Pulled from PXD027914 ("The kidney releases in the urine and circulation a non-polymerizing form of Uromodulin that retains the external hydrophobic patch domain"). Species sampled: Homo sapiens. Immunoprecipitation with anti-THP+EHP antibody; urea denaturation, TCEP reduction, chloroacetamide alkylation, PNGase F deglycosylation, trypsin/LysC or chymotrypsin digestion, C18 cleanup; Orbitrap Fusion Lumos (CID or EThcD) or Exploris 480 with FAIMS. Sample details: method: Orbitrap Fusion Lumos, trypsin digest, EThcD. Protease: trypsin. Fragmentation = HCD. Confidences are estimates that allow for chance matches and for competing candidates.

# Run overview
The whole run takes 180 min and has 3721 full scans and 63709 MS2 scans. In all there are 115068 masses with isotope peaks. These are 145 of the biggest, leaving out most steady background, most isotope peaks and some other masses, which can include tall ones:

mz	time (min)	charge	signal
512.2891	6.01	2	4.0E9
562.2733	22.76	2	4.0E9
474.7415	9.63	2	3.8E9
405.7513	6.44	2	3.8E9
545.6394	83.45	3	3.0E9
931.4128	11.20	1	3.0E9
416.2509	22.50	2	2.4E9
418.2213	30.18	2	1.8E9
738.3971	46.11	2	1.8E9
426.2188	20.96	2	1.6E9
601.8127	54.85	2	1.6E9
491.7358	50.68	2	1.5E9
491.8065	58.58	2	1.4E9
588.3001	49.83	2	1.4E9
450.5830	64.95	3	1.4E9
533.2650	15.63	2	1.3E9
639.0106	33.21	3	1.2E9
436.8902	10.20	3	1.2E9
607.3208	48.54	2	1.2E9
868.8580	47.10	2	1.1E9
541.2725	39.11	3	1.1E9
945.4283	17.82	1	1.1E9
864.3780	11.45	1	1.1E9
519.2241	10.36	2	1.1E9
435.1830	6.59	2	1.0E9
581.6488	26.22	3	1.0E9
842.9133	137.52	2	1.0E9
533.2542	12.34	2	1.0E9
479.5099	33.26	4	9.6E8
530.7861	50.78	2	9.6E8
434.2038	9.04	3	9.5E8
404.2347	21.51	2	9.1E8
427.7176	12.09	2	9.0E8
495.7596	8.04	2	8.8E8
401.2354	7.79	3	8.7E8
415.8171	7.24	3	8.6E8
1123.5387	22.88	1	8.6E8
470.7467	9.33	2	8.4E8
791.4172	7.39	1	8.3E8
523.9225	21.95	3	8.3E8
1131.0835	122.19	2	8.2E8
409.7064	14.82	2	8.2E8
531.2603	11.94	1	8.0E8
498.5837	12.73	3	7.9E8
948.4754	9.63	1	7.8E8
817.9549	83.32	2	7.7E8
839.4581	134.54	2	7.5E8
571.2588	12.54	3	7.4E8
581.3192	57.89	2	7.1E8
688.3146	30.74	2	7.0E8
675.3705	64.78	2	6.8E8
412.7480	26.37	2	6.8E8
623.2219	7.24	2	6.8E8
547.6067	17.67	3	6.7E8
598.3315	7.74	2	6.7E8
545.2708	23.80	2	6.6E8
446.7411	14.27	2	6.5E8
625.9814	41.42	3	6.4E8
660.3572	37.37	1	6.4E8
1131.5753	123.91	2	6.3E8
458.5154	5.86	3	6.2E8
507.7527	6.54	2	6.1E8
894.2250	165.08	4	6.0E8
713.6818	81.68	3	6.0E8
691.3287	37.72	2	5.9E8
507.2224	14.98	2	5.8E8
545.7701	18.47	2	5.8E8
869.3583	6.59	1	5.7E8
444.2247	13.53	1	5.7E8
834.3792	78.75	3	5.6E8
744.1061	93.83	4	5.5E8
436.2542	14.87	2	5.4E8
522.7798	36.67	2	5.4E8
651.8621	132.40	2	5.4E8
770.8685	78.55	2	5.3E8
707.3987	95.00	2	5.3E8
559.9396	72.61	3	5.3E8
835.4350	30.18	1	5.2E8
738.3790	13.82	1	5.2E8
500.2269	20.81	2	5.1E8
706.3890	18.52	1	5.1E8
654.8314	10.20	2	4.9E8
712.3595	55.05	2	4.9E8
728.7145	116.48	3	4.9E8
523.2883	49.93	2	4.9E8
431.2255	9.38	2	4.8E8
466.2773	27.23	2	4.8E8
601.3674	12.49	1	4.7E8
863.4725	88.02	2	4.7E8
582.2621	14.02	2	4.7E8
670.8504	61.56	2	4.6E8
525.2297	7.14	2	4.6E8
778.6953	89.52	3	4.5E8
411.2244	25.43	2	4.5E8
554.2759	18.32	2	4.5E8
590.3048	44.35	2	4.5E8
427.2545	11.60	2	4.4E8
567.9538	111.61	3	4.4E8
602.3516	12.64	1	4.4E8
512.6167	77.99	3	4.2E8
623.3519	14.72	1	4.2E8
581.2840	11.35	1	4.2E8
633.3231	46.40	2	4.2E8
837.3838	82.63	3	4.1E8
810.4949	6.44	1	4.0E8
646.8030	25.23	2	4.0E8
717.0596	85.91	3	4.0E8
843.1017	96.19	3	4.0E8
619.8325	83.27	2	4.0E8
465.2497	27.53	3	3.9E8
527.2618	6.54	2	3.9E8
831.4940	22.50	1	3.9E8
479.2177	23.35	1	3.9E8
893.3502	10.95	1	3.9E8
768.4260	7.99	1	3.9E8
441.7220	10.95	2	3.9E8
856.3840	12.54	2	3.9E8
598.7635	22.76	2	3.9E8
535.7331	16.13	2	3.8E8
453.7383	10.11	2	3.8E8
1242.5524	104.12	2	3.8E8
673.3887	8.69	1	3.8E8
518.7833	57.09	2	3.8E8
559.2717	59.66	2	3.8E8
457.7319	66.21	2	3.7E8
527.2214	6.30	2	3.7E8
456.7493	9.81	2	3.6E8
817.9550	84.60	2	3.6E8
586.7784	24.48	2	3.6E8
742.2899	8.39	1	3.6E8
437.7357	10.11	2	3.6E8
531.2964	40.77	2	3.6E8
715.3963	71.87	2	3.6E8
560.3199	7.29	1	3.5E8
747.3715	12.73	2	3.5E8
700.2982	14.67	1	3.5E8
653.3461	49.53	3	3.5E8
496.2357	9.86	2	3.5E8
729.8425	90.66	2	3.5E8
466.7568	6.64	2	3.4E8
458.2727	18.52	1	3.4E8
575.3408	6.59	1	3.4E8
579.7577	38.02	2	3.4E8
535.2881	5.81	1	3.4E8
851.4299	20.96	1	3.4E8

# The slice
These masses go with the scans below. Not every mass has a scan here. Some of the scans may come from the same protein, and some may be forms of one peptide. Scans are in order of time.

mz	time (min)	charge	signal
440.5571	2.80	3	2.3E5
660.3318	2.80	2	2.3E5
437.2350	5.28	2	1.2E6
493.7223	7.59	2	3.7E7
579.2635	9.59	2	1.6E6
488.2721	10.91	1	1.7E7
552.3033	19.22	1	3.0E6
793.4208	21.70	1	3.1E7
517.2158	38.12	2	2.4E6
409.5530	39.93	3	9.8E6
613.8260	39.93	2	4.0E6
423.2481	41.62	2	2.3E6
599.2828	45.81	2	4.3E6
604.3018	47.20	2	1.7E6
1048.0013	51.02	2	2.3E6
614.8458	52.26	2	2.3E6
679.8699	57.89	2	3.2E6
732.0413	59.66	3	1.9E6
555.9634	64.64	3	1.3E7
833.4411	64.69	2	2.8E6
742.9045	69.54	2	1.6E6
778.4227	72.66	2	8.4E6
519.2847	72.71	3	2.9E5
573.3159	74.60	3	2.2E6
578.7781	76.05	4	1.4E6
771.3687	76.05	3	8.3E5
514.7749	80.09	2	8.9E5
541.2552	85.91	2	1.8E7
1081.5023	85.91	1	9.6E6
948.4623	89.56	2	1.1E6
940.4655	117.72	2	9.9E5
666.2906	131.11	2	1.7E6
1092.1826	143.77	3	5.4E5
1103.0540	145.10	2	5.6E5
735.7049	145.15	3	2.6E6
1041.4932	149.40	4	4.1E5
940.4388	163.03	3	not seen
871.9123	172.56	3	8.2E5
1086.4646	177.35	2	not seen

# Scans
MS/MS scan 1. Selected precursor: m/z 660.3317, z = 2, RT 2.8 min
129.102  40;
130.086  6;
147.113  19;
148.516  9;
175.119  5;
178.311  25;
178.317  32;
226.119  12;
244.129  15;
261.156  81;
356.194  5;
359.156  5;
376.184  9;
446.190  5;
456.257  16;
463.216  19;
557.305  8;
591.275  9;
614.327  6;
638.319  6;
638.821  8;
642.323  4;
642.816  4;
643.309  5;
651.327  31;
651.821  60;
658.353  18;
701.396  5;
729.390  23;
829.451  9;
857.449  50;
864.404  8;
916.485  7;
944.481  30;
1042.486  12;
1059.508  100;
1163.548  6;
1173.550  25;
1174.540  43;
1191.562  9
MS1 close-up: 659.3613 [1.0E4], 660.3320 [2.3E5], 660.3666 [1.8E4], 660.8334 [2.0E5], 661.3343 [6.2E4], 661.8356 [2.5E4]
Sequence: RAVETTAQSDNK
Confidence in the match: 99%
Protein: V-type proton ATPase catalytic subunit A (ATP6V1A, P38606)
Identified fragments:
y1-H2O 129.102
y1-NH3 130.086
y1 147.113
y2-NH3 244.129
y2 261.156
b7-H2O^2 356.194
y3-NH3 359.156
y3 376.184
y4-NH3 446.190
b4 456.257
y4 463.216
b5 557.305
y5 591.275
precursor-H2O^2 651.327
precursor-NH3^2 651.821
b6 658.353
a7 701.396
b7 729.390
a8 829.451
b8 857.449
y8 864.404
a9 916.485
b9 944.481
b10-NH3 1042.486
b10 1059.508
y11 1163.548
b11 1173.550

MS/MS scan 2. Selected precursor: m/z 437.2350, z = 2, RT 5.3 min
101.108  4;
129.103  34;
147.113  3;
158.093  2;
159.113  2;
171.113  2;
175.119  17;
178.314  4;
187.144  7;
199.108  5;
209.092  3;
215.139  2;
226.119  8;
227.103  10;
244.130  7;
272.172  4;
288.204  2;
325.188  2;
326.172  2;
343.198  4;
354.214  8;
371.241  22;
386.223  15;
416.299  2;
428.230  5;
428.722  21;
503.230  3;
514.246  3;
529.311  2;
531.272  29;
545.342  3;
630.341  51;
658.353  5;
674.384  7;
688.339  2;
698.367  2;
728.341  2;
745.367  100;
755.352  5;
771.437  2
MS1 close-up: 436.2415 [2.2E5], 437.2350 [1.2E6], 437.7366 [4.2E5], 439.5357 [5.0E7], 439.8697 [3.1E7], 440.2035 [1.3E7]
Sequence: KDVC[+57.0215]PVR
Confidence in the match: 99%
Protein: Fibroleukin (FGL2, Q14314)
Identified fragments:
a1 101.108
y1-NH3 158.093
y1 175.119
b2-H2O 226.119
b2-NH3 227.103
b2 244.130
b3-H2O 325.188
b3-NH3 326.172
b3 343.198
y3-NH3 354.214
y3 371.241
precursor-H2O^2 428.230
precursor-NH3^2 428.722
b4 503.230
y4-NH3 514.246
y4 531.272
y5 630.341
y6-NH3 728.341
y6 745.367

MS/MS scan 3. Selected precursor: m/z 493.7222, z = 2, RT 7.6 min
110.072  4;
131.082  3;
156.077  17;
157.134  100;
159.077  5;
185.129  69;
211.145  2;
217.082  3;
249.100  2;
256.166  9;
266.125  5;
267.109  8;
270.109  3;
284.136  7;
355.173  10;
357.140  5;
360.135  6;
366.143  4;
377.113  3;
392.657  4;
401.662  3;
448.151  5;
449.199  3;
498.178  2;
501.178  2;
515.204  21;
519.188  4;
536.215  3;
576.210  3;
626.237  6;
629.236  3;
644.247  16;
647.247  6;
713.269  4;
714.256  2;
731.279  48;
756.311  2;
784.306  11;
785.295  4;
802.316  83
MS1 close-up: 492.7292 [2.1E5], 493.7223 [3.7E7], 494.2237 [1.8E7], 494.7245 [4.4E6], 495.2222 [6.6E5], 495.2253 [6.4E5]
Sequence: ALASEC[+57.0215]AQH
Confidence in the match: 99%
Protein: Peptidoglycan recognition protein 1 (PGLYRP1, O75594)
Identified fragments:
imm H 110.072
int. AS-CO 131.082
y1 156.077
a2 157.134
int. AS 159.077
b2 185.129
int. SE 217.082
b3 256.166
y2-H2O 266.125
y2-NH3 267.109
y2 284.136
y3 355.173
y6-H2O^2 357.140
int. C[+57.0215]AQ 360.135
y6^2 366.143
int. SEC[+57.0215] 377.113
y7-H2O^2 392.657
y7^2 401.662
int. ASEC[+57.0215] 448.151
y8-H2O^2 449.199
y4-NH3 498.178
y4 515.204
y5-H2O 626.237
y5 644.247
y6-H2O 713.269
y6-NH3 714.256
y6 731.279
y7-H2O 784.306
y7-NH3 785.295
y7 802.316

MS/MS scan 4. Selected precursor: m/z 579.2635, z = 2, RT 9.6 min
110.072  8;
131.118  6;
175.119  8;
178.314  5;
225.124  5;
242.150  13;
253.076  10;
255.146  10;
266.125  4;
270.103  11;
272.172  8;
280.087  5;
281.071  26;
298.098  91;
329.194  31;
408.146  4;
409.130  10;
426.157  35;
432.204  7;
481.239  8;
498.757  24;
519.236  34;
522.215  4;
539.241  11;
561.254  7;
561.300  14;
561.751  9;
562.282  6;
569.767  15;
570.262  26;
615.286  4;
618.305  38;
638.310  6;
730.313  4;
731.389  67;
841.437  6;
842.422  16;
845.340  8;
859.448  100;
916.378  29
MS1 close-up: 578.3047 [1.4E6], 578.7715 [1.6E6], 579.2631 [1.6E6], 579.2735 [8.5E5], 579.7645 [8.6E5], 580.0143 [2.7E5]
Sequence: LQADDNGDPGR
Confidence in the match: 98%
Protein: Fibroleukin (FGL2, Q14314)
Identified fragments:
y1 175.119
b2-NH3 225.124
b2 242.150
y3 329.194
precursor-H2O^2 570.262
y6 615.286
y7 730.313
y8 845.340
y9 916.378
Probably co-isolated: C[+57.0215]HQLVSC[+57.0215]PR, charge 2, m/z 578.77; its peaks: y2 272.172, b2 298.098, b3 426.157, y3 432.204, y4 519.236, b4 539.241, y5 618.305, b5 638.310, y6 731.389, y7 859.448

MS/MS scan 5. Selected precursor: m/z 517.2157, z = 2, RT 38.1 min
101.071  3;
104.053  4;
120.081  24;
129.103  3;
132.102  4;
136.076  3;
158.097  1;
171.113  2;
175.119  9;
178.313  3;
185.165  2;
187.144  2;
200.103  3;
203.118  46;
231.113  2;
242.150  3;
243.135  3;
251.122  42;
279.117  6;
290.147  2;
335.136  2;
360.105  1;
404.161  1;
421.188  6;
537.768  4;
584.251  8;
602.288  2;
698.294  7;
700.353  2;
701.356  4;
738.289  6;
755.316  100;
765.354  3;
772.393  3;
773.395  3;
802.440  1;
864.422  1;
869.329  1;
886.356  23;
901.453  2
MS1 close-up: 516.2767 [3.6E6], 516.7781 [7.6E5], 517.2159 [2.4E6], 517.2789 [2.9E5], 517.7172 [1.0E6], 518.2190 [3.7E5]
Sequence: FMGNYMDR
Confidence in the match: 99%
Protein: Peptidoglycan recognition protein 1 (PGLYRP1, O75594)
Identified fragments:
imm M 104.053
imm F 120.081
imm Y 136.076
y1 175.119
a2 251.122
b2 279.117
y2 290.147
int. GNY 335.136
y3-NH3 404.161
y3 421.188
y4 584.251
y5 698.294
y6-NH3 738.289
y6 755.316
y7-NH3 869.329
y7 886.356

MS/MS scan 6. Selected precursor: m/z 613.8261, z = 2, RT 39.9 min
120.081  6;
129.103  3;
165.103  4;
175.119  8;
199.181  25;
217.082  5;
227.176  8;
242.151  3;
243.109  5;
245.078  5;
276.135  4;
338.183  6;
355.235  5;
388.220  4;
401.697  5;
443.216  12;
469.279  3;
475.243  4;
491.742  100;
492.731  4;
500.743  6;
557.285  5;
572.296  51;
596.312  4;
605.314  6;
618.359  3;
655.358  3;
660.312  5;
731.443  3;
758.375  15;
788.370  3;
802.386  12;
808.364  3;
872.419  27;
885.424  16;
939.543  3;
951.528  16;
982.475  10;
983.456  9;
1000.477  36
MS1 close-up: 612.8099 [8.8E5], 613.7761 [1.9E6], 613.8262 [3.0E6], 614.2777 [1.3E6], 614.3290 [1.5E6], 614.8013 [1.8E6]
Sequence: LIQNWPHYR
Confidence in the match: 99%
Protein: Peptidoglycan recognition protein 1 (PGLYRP1, O75594)
Identified fragments:
y1 175.119
a2 199.181
b2 227.176
int. IQ 242.151
int. QN 243.109
y2 338.183
b3 355.235
b4 469.279
y3 475.243
y7^2 500.743
y8^2 557.285
y4 572.296
precursor-NH3^2 605.314
b5 655.358
y5 758.375
y6 872.419
y7-NH3 983.456
y7 1000.477

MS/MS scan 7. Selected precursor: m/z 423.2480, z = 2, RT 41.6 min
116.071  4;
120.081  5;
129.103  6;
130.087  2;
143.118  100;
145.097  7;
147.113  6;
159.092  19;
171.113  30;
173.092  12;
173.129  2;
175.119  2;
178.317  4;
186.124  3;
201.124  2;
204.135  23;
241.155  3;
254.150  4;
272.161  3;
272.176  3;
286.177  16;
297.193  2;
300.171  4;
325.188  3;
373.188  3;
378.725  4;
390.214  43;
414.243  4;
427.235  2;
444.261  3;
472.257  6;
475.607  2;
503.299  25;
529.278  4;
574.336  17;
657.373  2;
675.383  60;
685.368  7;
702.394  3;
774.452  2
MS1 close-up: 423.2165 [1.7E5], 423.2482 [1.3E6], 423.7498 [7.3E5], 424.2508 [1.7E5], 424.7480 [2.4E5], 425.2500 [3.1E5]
Sequence: AVTALWGK
Confidence in the match: 99%
Protein: Hemoglobin subunit beta (HBB, P68871) (or a close relative)
Identified fragments:
y1-H2O 129.103
y1-NH3 130.087
a2 143.118
int. TA-CO 145.097
y1 147.113
imm W 159.092
b2 171.113
int. TA 173.092
int. VT-CO 173.129
y2-H2O 186.124
int. VT 201.124
y2 204.135
b3-H2O 254.150
b3 272.161
int. LW-CO 272.176
int. TAL 286.177
int. LW 300.171
b4-H2O 325.188
y3-NH3 373.188
y7-H2O^2 378.725
y3 390.214
precursor-H2O^2 414.243
int. TALW 472.257
y4 503.299
y5 574.336
y6-H2O 657.373
y6 675.383
y7 774.452

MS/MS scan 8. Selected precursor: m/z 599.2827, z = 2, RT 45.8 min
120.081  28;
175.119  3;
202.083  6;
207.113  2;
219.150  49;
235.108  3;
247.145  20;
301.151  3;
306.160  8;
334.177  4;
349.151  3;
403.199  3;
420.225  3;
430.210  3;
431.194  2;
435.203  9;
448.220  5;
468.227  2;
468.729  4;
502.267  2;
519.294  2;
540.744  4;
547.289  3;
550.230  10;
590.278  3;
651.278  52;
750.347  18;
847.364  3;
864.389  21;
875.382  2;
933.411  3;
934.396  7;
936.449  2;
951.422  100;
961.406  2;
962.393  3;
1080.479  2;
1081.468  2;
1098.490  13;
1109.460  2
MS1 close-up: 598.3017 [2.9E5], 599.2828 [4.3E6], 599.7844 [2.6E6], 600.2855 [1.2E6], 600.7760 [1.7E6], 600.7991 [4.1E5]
Sequence: VFSNVTDEMR
Confidence in the match: 99%
Protein: Aldehyde dehydrogenase 1A1 (ALDH1A1, P00352)
Identified fragments:
imm F 120.081
y1 175.119
int. SN 202.083
int. FS-CO 207.113
a2 219.150
int. FS 235.108
b2 247.145
int. SNV 301.151
y2 306.160
b3 334.177
int. FSN 349.151
a4 420.225
b4-H2O 430.210
b4-NH3 431.194
y3 435.203
b4 448.220
a5 519.294
y9-H2O^2 540.744
b5 547.289
y4 550.230
precursor-H2O^2 590.278
y5 651.278
y6 750.347
y7-NH3 847.364
y7 864.389
b8-NH3 875.382
y8-H2O 933.411
y8-NH3 934.396
y8 951.422
y9-H2O 1080.479
y9-NH3 1081.468
y9 1098.490

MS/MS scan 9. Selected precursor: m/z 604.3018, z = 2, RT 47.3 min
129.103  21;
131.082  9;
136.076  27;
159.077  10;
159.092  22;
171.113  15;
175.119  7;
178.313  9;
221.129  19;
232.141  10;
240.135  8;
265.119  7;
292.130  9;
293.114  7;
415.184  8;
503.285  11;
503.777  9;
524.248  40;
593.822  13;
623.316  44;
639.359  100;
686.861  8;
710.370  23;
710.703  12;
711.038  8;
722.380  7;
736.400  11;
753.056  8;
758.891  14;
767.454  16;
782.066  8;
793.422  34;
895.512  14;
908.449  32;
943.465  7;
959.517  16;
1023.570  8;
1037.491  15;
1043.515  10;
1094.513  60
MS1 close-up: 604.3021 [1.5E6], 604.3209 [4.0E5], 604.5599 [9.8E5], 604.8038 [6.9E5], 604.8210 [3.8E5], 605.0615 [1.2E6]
Sequence: IGEDGLVYEGR
Confidence in the match: 99%
Protein: Peptidoglycan recognition protein 1 (PGLYRP1, O75594)
Identified fragments:
imm Y 136.076
b2 171.113
y1 175.119
y2 232.141
int. YE-CO 265.119
int. YE 293.114
b4 415.184
y4 524.248
y5 623.316
y6 736.400
y7 793.422
y8 908.449
y9 1037.491
y10 1094.513

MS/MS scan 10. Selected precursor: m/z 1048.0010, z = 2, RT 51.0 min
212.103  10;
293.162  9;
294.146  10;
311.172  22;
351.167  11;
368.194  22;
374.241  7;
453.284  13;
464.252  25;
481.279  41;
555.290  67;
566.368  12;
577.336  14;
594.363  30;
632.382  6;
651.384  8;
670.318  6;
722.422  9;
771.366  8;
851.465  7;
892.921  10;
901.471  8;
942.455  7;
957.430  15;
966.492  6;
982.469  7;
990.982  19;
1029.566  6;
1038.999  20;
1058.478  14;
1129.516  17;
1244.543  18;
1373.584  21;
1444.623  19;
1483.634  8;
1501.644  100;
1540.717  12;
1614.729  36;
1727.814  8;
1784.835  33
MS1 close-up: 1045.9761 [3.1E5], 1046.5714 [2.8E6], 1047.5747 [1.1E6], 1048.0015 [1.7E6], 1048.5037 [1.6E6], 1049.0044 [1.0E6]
Sequence: NPVGLIGAEN[+0.9840]ATGETDPSHSK
Confidence in the match: 99%
Protein: Biotinidase (BTD, P43251)
Identified fragments:
b2 212.103
b3-H2O 293.162
b3-NH3 294.146
b3 311.172
b4-NH3 351.167
b4 368.194
a5 453.284
b5-NH3 464.252
b5 481.279
y5 555.290
a6 566.368
b6-NH3 577.336
b6 594.363
b7 651.384
y6 670.318
b8 722.422
y7 771.366
b9 851.465
y18^2 892.921
y19^2 942.455
y9 957.430
b10 966.492
y20-NH3^2 982.469
y20^2 990.982
precursor-H2O^2 1038.999
y10 1058.478
y11 1129.516
y12 1244.543
y13 1373.584
y14 1444.623
y15-H2O 1483.634
y15 1501.644
b16 1540.717
y16 1614.729
y17 1727.814
y18 1784.835

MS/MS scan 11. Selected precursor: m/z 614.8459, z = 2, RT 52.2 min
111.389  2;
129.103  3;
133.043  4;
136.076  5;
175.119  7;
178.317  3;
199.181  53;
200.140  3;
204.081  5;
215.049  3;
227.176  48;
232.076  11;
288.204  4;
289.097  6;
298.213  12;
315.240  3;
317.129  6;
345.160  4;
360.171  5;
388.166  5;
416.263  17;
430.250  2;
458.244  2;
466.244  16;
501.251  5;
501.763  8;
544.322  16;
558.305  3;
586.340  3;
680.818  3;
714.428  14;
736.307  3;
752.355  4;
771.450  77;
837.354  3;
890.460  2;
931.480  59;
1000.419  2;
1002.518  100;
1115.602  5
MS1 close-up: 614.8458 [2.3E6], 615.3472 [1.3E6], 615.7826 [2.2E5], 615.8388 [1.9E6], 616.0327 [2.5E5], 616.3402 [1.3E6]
Sequence: LLAC[+57.0215]GVAQGALR
Confidence in the match: 99%
Protein: Peptidoglycan recognition protein 1 (PGLYRP1, O75594)
Identified fragments:
imm C(cam) 133.043
y1 175.119
a2 199.181
int. AC[+57.0215]-CO 204.081
b2 227.176
int. AC[+57.0215] 232.076
y2 288.204
int. AC[+57.0215]G 289.097
b3 298.213
int. C[+57.0215]GV 317.129
int. LAC[+57.0215] 345.160
int. AC[+57.0215]GV 388.166
y4 416.263
a4 430.250
b4 458.244
y9^2 466.244
y10^2 501.763
y5 544.322
y11^2 558.305
y7 714.428
y8 771.450
y9 931.480
y10 1002.518
y11 1115.602

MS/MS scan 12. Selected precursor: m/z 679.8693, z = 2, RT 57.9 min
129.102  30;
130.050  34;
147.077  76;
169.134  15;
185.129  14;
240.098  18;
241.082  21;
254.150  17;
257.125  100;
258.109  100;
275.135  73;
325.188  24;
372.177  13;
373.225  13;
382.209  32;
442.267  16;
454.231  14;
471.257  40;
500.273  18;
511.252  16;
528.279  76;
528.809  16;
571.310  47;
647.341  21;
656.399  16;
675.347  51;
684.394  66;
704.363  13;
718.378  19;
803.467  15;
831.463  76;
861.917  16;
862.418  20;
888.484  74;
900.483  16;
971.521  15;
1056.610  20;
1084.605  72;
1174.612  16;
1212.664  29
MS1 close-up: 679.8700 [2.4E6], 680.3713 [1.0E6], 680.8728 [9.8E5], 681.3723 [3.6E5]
Sequence: IAKEEIFGPVQQ
Confidence in the match: 99%
Protein: Aldehyde dehydrogenase 1A1 (ALDH1A1, P00352)
Identified fragments:
y1-NH3 130.050
y1 147.077
b2 185.129
int. GPV 254.150
y2-H2O 257.125
y2-NH3 258.109
y2 275.135
int. PVQ 325.188
int. EEI 372.177
int. GPVQ 382.209
b4 442.267
y4-NH3 454.231
y4 471.257
int. KEEI 500.273
y5-NH3 511.252
y5 528.279
b5 571.310
a6 656.399
y6 675.347
b6 684.394
a7 803.467
b7 831.463
b8 888.484
a10 1056.610
b10 1084.605
y10 1174.612
b11 1212.664

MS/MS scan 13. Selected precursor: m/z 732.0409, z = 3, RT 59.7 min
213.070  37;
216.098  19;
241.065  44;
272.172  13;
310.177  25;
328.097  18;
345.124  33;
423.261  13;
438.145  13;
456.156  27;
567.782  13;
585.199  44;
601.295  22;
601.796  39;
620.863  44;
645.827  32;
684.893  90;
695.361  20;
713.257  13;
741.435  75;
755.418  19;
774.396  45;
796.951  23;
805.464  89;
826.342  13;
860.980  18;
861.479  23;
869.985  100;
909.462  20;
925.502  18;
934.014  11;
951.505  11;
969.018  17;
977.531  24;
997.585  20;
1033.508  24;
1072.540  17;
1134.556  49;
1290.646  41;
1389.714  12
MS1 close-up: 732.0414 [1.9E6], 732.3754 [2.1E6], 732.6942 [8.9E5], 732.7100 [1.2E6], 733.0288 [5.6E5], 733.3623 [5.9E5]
Sequence: C[+39.9949]PSQEQIQSRPVQHLIYK
Confidence in the match: 75%
Protein: Fibroleukin (FGL2, Q14314), if the peptide is right
Identified fragments:
a2 213.070
int. SQ 216.098
b2 241.065
y2 310.177
b3 328.097
y3 423.261
b4-H2O 438.145
b4 456.156
b5 585.199
y10^2 620.863
y11^2 684.893
b6 713.257
y12^2 741.435
y13-NH3^2 796.951
y13^2 805.464
b7 826.342
y14-H2O^2 860.980
y14-NH3^2 861.479
y14^2 869.985
y15-NH3^2 925.502
y15^2 934.014
y16-NH3^2 969.018
y16^2 977.531
y8 997.585

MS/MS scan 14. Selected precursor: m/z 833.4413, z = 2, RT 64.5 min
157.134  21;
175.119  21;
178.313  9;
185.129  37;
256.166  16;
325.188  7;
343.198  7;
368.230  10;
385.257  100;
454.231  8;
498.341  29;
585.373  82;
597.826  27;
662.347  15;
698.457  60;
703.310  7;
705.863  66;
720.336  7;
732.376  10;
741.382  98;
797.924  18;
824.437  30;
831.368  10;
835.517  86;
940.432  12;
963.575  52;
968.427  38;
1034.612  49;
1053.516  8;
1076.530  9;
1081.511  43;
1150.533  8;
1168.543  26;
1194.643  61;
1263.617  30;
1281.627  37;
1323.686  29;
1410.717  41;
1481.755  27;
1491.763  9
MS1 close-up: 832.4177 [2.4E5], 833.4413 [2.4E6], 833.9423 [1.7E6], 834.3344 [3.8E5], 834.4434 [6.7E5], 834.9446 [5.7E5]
Against scan 3, the neutral mass is about 679.44 Da heavier. The peaks in common include that scan's b2 and b3. Moved by the same mass: that scan's y1 to 835.517 (y7 here), y2 to 963.575 (y8 here), y3 to 1034.612 (y9 here), y4 to 1194.643 (y10 here), y5 to 1323.686 (y11 here).
Sequence: ALASEC[+57.0215]AQHLSLPLR
Confidence in the match: 99%
Protein: Peptidoglycan recognition protein 1 (PGLYRP1, O75594)
Identified fragments:
a2 157.134
y1 175.119
b2 185.129
b3 256.166
b4-H2O 325.188
b4 343.198
y3-NH3 368.230
y3 385.257
b5-H2O 454.231
y4 498.341
y5 585.373
y10^2 597.826
y11^2 662.347
y6 698.457
b7 703.310
y12^2 705.863
y13-H2O^2 732.376
y13^2 741.382
y14^2 797.924
precursor-H2O^2 824.437
b8 831.368
y7 835.517
a9 940.432
y8 963.575
b9 968.427
y9 1034.612
a10 1053.516
b10 1081.511
b11-H2O 1150.533
b11 1168.543
y10 1194.643
b12-H2O 1263.617
b12 1281.627
y11 1323.686
y12 1410.717
y13 1481.755
b14 1491.763

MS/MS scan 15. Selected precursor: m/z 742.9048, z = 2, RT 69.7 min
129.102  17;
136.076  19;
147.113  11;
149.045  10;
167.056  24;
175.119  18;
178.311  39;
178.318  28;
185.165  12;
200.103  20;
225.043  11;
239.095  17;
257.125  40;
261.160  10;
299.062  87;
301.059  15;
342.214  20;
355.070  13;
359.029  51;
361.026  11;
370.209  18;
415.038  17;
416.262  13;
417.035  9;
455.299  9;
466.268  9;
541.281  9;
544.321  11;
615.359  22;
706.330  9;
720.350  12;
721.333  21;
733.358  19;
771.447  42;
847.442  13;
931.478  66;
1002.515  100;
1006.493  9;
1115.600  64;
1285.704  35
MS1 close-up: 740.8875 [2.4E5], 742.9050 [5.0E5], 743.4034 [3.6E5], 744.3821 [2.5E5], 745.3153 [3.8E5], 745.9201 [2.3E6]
Against scan 11, the neutral mass is about 256.12 Da heavier. Recurring here: scan 11's y1, y4, y5, y8, y9, y10 and y11.
Sequence: AQGLLAC[+57.0215]GVAQGALR
Confidence in the match: 99%
Protein: Peptidoglycan recognition protein 1 (PGLYRP1, O75594)
Identified fragments:
y1 175.119
b2 200.103
b3 257.125
y3-NH3 342.214
b4 370.209
y4 416.262
b5-NH3 466.268
y5 544.321
y6 615.359
y8 771.447
y9 931.478
y10 1002.515
y11 1115.600
y13 1285.704

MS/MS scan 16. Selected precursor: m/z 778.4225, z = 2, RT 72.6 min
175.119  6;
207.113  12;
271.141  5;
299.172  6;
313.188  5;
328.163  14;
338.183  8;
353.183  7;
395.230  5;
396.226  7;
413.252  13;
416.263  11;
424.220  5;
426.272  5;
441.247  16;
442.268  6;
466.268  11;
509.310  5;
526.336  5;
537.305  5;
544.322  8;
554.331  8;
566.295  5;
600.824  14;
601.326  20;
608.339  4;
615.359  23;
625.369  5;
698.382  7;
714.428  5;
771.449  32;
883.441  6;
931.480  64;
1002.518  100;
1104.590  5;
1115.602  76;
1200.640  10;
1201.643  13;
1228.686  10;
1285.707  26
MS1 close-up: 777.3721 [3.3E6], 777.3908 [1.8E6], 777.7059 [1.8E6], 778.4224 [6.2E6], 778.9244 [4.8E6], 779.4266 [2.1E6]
Relative to scan 15, this peptide measures about 71.04 Da heavier. Shared peaks include that scan's y4, y5, y6, y8, y9, y10, y11 and y13. Moved by the same mass: that scan's b2 to 271.141 (b3 here), b3 to 328.163 (b4 here), b4 to 441.247 (b5 here).
Sequence: AAQGLLAC[+57.0215]GVAQGALR
Confidence in the match: 99%
Protein: Peptidoglycan recognition protein 1 (PGLYRP1, O75594)
Identified fragments:
y1 175.119
b3 271.141
int. QGL 299.172
b4 328.163
a5 413.252
y4 416.263
b5-NH3 424.220
b5 441.247
a6 526.336
b6-NH3 537.305
y5 544.322
b6 554.331
b7-NH3 608.339
y6 615.359
b7 625.369
y7 714.428
y8 771.449
y9 931.480
y10 1002.518
y11 1115.602
y12 1228.686
y13 1285.707

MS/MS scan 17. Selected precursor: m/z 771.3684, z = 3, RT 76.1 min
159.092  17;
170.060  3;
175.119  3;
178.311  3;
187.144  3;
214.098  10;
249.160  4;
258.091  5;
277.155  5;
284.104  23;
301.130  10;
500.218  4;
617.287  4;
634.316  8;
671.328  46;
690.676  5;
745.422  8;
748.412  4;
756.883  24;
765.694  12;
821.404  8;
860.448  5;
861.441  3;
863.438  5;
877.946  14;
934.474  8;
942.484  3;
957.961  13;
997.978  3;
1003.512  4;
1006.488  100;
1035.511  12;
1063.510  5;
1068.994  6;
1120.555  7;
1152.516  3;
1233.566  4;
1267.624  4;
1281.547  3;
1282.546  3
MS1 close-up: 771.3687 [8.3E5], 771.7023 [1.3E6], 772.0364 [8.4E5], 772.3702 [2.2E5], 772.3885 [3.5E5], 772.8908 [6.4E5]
Sequence: WNPC[+57.0215]LEPHRFN[+0.9840]DTEVLQR
Confidence in the match: 90%
Protein: Biotinidase (BTD, P43251)
Identified fragments:
imm W 159.092
y1 175.119
int. PC[+57.0215] 258.091
b2-NH3 284.104
b2 301.130
int. PC[+57.0215]LE 500.218
y16^3 671.328
y6 745.422
y12^2 756.883
precursor-NH3^3 765.694
y13^2 821.404
y7 860.448
y14^2 877.946
y15^2 957.961
y16-NH3^2 997.978
y16^2 1006.488
y17^2 1063.510

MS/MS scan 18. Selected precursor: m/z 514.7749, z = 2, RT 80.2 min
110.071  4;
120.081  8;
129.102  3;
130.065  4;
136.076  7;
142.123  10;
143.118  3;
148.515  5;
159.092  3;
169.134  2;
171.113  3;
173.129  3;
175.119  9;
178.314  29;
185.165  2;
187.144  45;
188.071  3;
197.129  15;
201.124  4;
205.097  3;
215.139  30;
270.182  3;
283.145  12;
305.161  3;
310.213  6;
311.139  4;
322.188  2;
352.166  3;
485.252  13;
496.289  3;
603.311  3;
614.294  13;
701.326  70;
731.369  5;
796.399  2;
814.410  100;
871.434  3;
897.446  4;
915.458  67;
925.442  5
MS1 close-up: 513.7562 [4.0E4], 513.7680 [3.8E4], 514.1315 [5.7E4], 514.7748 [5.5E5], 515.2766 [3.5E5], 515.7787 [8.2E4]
Sequence: ITLSEYFR
Confidence in the match: 99%
Protein: V-type proton ATPase catalytic subunit A (ATP6V1A, P38606)
Identified fragments:
imm F 120.081
imm Y 136.076
int. LS-CO 173.129
y1 175.119
a2 187.144
b2-H2O 197.129
int. LS 201.124
b2 215.139
int. YF-CO 283.145
y2-NH3 305.161
b3-H2O 310.213
int. YF 311.139
y2 322.188
y3 485.252
y4 614.294
y5 701.326
y6-H2O 796.399
y6 814.410
y7-H2O 897.446
y7 915.458

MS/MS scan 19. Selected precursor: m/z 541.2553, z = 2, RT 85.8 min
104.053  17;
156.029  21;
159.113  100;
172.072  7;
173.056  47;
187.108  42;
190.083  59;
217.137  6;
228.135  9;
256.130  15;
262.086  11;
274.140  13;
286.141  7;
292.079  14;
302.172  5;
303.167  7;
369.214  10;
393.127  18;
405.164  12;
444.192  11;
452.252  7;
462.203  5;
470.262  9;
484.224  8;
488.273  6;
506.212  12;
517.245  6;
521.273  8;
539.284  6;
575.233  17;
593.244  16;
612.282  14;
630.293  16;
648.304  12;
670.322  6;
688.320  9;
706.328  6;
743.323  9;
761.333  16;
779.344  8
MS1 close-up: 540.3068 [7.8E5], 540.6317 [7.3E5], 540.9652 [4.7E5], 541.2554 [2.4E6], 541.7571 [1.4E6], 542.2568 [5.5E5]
Sequence: SVSLTC[+57.0215]MING
Confidence in the match: 99%
Identified fragments:
imm M 104.053
a2 159.113
y2-H2O 172.072
y2-NH3 173.056
b2 187.108
y2 190.083
int. IN 228.135
b3-H2O 256.130
int. TC[+57.0215] 262.086
b3 274.140
y3-NH3 286.141
int. C[+57.0215]M 292.079
int. SLT 302.172
y3 303.167
b4-H2O 369.214
int. TC[+57.0215]M 393.127
int. C[+57.0215]MI 405.164
int. SLTC[+57.0215] 462.203
b5-H2O 470.262
b5 488.273
int. LTC[+57.0215]M 506.212
b6-H2O 630.293
b6 648.304
b7-H2O 761.333
b7 779.344

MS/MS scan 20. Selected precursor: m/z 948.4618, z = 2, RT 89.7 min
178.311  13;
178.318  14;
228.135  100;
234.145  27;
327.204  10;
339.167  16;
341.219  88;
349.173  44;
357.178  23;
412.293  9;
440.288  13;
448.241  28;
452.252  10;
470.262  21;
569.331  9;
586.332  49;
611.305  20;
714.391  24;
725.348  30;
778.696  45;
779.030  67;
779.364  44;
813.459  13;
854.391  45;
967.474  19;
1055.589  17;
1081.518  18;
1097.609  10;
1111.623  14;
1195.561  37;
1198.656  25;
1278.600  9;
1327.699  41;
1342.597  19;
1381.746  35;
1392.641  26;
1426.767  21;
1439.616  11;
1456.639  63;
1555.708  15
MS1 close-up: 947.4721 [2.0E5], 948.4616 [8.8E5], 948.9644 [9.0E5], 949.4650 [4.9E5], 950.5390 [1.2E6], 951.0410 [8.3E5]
Sequence: LNLVNM[+15.9949]NNIENYVDSK
Confidence in the match: 99%
Protein: Fibroleukin (FGL2, Q14314)
Identified fragments:
b2 228.135
y2 234.145
int. NLV 327.204
int. NIE-H2O 339.167
b3 341.219
y3 349.173
int. NIE 357.178
a4 412.293
b4 440.288
y4 448.241
y5 611.305
y6 725.348
y7 854.391
y8 967.474
y9 1081.518
y10 1195.561
y11-CH4SO 1278.600
y11 1342.597
y12-CH4SO 1392.641
y12-NH3 1439.616
y12 1456.639
y13 1555.708

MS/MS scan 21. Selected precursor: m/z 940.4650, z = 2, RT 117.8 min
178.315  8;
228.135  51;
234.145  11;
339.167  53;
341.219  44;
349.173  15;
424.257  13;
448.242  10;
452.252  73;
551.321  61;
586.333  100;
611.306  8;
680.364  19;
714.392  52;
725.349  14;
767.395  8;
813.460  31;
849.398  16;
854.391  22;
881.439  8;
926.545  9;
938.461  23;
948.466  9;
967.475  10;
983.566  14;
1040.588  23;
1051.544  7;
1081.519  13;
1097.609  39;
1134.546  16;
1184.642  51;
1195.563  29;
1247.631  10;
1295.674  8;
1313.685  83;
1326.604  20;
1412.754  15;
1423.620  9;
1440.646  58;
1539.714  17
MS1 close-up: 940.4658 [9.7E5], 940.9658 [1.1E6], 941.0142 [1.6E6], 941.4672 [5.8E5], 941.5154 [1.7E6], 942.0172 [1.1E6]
Against scan 20, the neutral mass is about 15.99 Da lighter. Shared peaks include that scan's y3, y4, y5, y6, y7, y8, y9 and y10. Moved by the same mass: scan 20's y11 to 1326.604, y12 to 1440.646, y13 to 1539.714.
Sequence: LNLVNMNNIENYVDSK
Confidence in the match: 99%
Protein: Fibroleukin (FGL2, Q14314)
Identified fragments:
b2 228.135
y2 234.145
b3 341.219
y3 349.173
y4 448.242
y5 611.306
y6 725.349
y7 854.391
y8 967.475
y9 1081.519
y10 1195.563
y11 1326.604
y12-NH3 1423.620
y12 1440.646
y13 1539.714

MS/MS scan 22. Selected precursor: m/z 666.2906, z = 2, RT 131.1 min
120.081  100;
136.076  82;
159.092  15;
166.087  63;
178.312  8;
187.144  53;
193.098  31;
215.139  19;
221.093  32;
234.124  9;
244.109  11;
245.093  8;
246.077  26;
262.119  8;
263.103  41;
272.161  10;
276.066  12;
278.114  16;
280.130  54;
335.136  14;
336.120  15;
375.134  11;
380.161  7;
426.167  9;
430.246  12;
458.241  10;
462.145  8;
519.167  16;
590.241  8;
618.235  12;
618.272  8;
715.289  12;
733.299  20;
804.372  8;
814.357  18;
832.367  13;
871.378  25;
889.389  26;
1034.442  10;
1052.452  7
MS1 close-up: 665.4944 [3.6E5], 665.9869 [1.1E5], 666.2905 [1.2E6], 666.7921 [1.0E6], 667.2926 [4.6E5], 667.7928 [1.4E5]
Sequence: TLGWC[+57.0215]DVGYNF
Confidence in the match: 99%
Protein: Peptidoglycan recognition protein 1 (PGLYRP1, O75594)
Identified fragments:
imm F 120.081
imm Y 136.076
imm W 159.092
y1 166.087
a2 187.144
int. GY-CO 193.098
b2 215.139
int. GY 221.093
int. GW 244.109
y2-H2O 262.119
y2-NH3 263.103
b3 272.161
int. C[+57.0215]D 276.066
int. YN 278.114
y2 280.130
int. GYN 335.136
int. C[+57.0215]DV 375.134
y3-NH3 426.167
a4 430.246
b4 458.241
int. WC[+57.0215]D 462.145
int. GWC[+57.0215]D 519.167
b5 618.272
b6-H2O 715.289
b6 733.299
a7 804.372
b7-H2O 814.357
b7 832.367
b8-H2O 871.378
b8 889.389
b9-H2O 1034.442
b9 1052.452

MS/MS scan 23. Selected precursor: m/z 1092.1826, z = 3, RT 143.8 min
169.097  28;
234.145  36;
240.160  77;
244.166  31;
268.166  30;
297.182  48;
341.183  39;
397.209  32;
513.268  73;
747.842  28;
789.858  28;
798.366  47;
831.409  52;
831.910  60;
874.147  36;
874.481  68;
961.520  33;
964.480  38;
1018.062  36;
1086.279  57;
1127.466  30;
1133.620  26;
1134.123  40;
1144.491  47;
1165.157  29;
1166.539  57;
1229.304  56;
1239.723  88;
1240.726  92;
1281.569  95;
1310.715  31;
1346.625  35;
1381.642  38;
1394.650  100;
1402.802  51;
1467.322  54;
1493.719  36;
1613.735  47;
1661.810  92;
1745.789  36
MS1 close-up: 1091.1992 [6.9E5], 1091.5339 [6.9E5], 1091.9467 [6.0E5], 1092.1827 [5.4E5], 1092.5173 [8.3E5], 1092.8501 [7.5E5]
Sequence: no reliable match

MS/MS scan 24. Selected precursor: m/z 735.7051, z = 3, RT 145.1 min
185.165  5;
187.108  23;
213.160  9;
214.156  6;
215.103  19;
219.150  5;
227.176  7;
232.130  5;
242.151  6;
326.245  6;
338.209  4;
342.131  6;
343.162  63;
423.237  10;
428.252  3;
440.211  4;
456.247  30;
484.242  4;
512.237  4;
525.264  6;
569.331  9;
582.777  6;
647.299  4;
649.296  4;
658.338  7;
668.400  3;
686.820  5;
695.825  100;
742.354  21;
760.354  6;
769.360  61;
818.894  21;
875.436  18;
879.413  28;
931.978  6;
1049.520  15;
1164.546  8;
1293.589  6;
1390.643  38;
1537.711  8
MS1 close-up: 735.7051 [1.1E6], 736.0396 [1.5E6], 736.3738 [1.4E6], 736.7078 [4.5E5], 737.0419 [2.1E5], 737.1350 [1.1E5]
Sequence: DVQIIVFPEDGIHGFN[+0.9840]FTR
Confidence in the match: 95%
Protein: Biotinidase (BTD, P43251)
Identified fragments:
int. IV-CO 185.165
a2 187.108
int. IV 213.160
int. QI-CO 214.156
b2 215.103
int. II 227.176
int. QI 242.151
int. IIV 326.245
int. PED 342.131
b3 343.162
y3 423.237
a4 428.252
y7^2 440.211
b4 456.247
int. PEDGI 512.237
y9^2 525.264
b5 569.331
y10^2 582.777
y11^2 647.299
int. PEDGIH 649.296
b6 668.400
y12-H2O^2 686.820
y12^2 695.825
y6 742.354
y13-H2O^2 760.354
y13^2 769.360
y14^2 818.894
y15^2 875.436
y7 879.413
y16^2 931.978
y9 1049.520
y10 1164.546
y11 1293.589
y12 1390.643
y13 1537.711

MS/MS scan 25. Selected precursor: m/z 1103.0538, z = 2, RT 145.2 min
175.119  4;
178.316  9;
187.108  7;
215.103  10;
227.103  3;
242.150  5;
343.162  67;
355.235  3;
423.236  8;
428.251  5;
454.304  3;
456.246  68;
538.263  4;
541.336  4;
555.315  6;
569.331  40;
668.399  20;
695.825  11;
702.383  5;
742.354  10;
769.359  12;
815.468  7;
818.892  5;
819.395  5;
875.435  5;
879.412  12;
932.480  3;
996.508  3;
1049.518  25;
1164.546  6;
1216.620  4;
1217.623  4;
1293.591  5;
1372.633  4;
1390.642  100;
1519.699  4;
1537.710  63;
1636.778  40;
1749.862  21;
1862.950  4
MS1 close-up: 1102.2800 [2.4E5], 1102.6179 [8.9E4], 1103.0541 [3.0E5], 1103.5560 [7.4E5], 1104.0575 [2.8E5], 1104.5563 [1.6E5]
The same neutral mass as scan 24, at another charge and at about the same time. Shared peaks include that scan's y10, y11, y12, y12^2, y13, y13^2, y14^2 and y15^2.
Sequence: DVQIIVFPEDGIHGFN[+0.9840]FTR
Confidence in the match: 98%
Protein: Biotinidase (BTD, P43251)
Identified fragments:
y1 175.119
a2 187.108
b2 215.103
int. PE 227.103
int. QI 242.150
b3 343.162
int. QII 355.235
y3 423.236
a4 428.251
int. VQII 454.304
b4 456.246
y4 538.263
a5 541.336
b5 569.331
b6 668.399
y12^2 695.825
y6 742.354
y13^2 769.359
b7 815.468
y14^2 818.892
y14^2 M+1 819.395
y15^2 875.435
y7 879.412
y9 1049.518
y10 1164.546
y11 1293.591
y12-H2O 1372.633
y12 1390.642
y13-H2O 1519.699
y13 1537.710
y14 1636.778
y15 1749.862
y16 1862.950

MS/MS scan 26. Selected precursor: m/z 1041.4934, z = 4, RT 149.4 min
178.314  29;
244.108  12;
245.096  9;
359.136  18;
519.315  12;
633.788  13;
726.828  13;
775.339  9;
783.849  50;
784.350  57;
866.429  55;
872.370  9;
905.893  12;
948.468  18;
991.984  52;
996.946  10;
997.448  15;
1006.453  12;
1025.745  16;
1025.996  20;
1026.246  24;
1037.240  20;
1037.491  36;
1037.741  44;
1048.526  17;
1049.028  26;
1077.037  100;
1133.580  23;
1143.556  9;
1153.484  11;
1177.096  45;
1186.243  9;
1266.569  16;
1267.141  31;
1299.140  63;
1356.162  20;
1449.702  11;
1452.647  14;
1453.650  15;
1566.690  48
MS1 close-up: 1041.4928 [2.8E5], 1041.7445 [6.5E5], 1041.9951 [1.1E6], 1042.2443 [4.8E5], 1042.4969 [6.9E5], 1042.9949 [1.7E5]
Sequence: GWN[+0.9840]FTGAHSGHLWNPM[+15.9949]SIGISFMGNYMDRVPTPQAIR
Confidence in the match: 75%
Other possibilities: GWN[+0.9840]FTGAHSGHLWNP[+15.9949]MSIGISFMGNYMDRVPTPQAIR (15%)
Protein: Peptidoglycan recognition protein 1 (PGLYRP1, O75594)
Identified fragments under the best match:
b2 244.108
int. PM[+15.9949] 245.096
b3 359.136
y9^2 519.315
b12^2 633.788
b13^2 726.828
b14-NH3^2 775.339
b14^2 783.849
b14^2 M+1 784.350
y23^3 866.429
b8 872.370
b16^2 905.893
y16^2 948.468
y17^2 991.984
b18-H2O^2 996.946
b18-H2O^2 M+1 997.448
precursor-NH3^4 1037.240
precursor-NH3^4 M+1 1037.491
precursor-NH3^4 M+2 1037.741
y18^2 1048.526
y18^2 M+1 1049.028
y19^2 1077.037
y20^2 1133.580
y30^3 1143.556
b11 1153.484
y21^2 1177.096
y32^3 1186.243
b12 1266.569
y23-CH4SO^2 1267.141
y23^2 1299.140
y24^2 1356.162
b13 1452.647
b13 M+1 1453.650
b14 1566.690

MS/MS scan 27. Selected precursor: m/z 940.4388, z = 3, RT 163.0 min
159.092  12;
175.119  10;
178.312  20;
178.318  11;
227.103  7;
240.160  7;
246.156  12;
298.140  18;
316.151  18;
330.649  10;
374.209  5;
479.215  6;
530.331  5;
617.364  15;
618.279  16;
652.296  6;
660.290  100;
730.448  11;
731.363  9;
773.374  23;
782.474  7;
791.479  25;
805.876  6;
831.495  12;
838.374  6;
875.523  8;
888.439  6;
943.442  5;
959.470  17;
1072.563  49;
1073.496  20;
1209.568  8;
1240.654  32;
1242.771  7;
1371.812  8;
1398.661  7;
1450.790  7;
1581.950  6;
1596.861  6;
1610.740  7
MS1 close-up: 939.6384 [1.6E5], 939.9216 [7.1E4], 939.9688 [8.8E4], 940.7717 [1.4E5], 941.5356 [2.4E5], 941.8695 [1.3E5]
Sequence: DSLYPYLEDIPDPEVNWIPC[+57.0215]NNR
Confidence in the match: 90%
Protein: Pantetheinase (VNN1, O95497)
Identified fragments:
imm W 159.092
y1 175.119
int. PE 227.103
b3-H2O 298.140
b3 316.151
y5^2 330.649
int. LYP 374.209
b4 479.215
int. PYLED 618.279
int. PDPEVN 652.296
y5 660.290
int. PYLEDI 731.363
y6 773.374
y13^2 805.876
y8 1073.496
b10 1209.568
y11 1398.661
y13 1610.740

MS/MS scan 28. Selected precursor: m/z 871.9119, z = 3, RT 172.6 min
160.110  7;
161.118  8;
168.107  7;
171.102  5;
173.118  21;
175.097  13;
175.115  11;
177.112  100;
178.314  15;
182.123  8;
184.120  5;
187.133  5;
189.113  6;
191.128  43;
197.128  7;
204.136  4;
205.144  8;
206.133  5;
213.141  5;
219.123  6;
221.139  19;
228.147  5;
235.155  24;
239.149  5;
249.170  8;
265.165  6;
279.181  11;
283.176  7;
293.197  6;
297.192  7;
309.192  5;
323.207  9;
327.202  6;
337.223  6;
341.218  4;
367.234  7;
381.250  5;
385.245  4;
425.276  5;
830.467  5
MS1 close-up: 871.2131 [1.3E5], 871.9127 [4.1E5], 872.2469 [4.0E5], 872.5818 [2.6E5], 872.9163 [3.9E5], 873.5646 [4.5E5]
Sequence: no confident match

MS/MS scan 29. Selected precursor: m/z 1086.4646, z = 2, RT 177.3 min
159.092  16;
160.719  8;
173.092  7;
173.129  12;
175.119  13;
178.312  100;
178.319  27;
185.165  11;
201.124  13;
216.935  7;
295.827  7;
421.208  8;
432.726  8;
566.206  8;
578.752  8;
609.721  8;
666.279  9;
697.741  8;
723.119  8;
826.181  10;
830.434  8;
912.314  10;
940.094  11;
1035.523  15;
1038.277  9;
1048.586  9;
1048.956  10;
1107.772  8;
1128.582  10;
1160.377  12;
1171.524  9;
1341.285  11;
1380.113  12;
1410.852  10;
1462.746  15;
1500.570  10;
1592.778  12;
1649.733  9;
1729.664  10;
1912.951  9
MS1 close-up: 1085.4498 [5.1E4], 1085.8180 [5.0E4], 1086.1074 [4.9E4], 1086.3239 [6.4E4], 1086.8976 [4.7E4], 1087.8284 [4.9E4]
Sequence: not identified

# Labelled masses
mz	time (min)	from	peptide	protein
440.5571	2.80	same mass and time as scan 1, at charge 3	RAVETTAQSDNK	ATP6V1A
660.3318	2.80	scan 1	RAVETTAQSDNK	ATP6V1A
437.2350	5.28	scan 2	KDVC[+57.0215]PVR	FGL2
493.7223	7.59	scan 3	ALASEC[+57.0215]AQH	PGLYRP1
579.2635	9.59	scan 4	LQADDNGDPGR	FGL2
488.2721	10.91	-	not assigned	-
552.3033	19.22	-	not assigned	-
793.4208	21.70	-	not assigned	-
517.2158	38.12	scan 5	FMGNYMDR	PGLYRP1
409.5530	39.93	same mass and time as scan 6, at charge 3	LIQNWPHYR	PGLYRP1
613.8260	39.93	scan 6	LIQNWPHYR	PGLYRP1
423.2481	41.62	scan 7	AVTALWGK	HBB (or a close relative)
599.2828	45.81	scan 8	VFSNVTDEMR	ALDH1A1
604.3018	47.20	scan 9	IGEDGLVYEGR	PGLYRP1
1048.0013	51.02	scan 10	NPVGLIGAEN[+0.9840]ATGETDPSHSK	BTD
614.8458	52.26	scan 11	LLAC[+57.0215]GVAQGALR	PGLYRP1
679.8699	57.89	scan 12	IAKEEIFGPVQQ	ALDH1A1
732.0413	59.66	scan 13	C[+39.9949]PSQEQIQSRPVQHLIYK (uncertain)	FGL2, if the peptide is right
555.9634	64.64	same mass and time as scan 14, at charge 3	ALASEC[+57.0215]AQHLSLPLR	PGLYRP1
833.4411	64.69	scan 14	ALASEC[+57.0215]AQHLSLPLR	PGLYRP1
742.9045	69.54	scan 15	AQGLLAC[+57.0215]GVAQGALR	PGLYRP1
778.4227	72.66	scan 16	AAQGLLAC[+57.0215]GVAQGALR	PGLYRP1
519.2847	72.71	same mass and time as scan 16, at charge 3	AAQGLLAC[+57.0215]GVAQGALR	PGLYRP1
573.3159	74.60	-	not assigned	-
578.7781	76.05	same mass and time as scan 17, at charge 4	WNPC[+57.0215]LEPHRFN[+0.9840]DTEVLQR	BTD
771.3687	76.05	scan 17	WNPC[+57.0215]LEPHRFN[+0.9840]DTEVLQR	BTD
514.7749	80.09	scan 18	ITLSEYFR	ATP6V1A
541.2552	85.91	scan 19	SVSLTC[+57.0215]MING	-
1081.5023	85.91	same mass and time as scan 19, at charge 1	SVSLTC[+57.0215]MING	-
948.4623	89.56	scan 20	LNLVNM[+15.9949]NNIENYVDSK	FGL2
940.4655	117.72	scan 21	LNLVNMNNIENYVDSK	FGL2
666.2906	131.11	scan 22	TLGWC[+57.0215]DVGYNF	PGLYRP1
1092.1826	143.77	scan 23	not assigned	-
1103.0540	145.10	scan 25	DVQIIVFPEDGIHGFN[+0.9840]FTR	BTD
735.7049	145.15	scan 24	DVQIIVFPEDGIHGFN[+0.9840]FTR	BTD
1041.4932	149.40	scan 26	GWN[+0.9840]FTGAHSGHLWNPM[+15.9949]SIGISFMGNYMDRVPTPQAIR (site uncertain)	PGLYRP1
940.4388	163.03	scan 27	DSLYPYLEDIPDPEVNWIPC[+57.0215]NNR	VNN1
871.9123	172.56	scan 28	not assigned	-
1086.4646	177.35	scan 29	not assigned	-

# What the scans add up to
- Scans 1 and 18: 2 peptides of V-type proton ATPase catalytic subunit A (ATP6V1A, P38606). These scans cover residues 331-338 and 553-564 of its 617 residues.
- Scans 2, 4, 20 and 21: 3 peptides of Fibroleukin (FGL2, Q14314). These scans cover residues 36-42, 101-111 and 161-176 of its 439 residues. Scan 13 may belong here too.
- Scans 3, 5, 6, 9, 11, 14, 15, 16, 22 and 26: 10 peptides of Peptidoglycan recognition protein 1 (PGLYRP1, O75594). These scans cover residues 41-55, 87-97, 99-162 and 186-194 of its 196 residues.
- Scans 8 and 12: 2 peptides of Aldehyde dehydrogenase 1A1 (ALDH1A1, P00352). These scans cover residues 386-407 of its 501 residues.
- Scans 10, 17, 24 and 25: 3 peptides of Biotinidase (BTD, P43251). These scans cover residues 104-122, 140-157 and 340-360 of its 543 residues.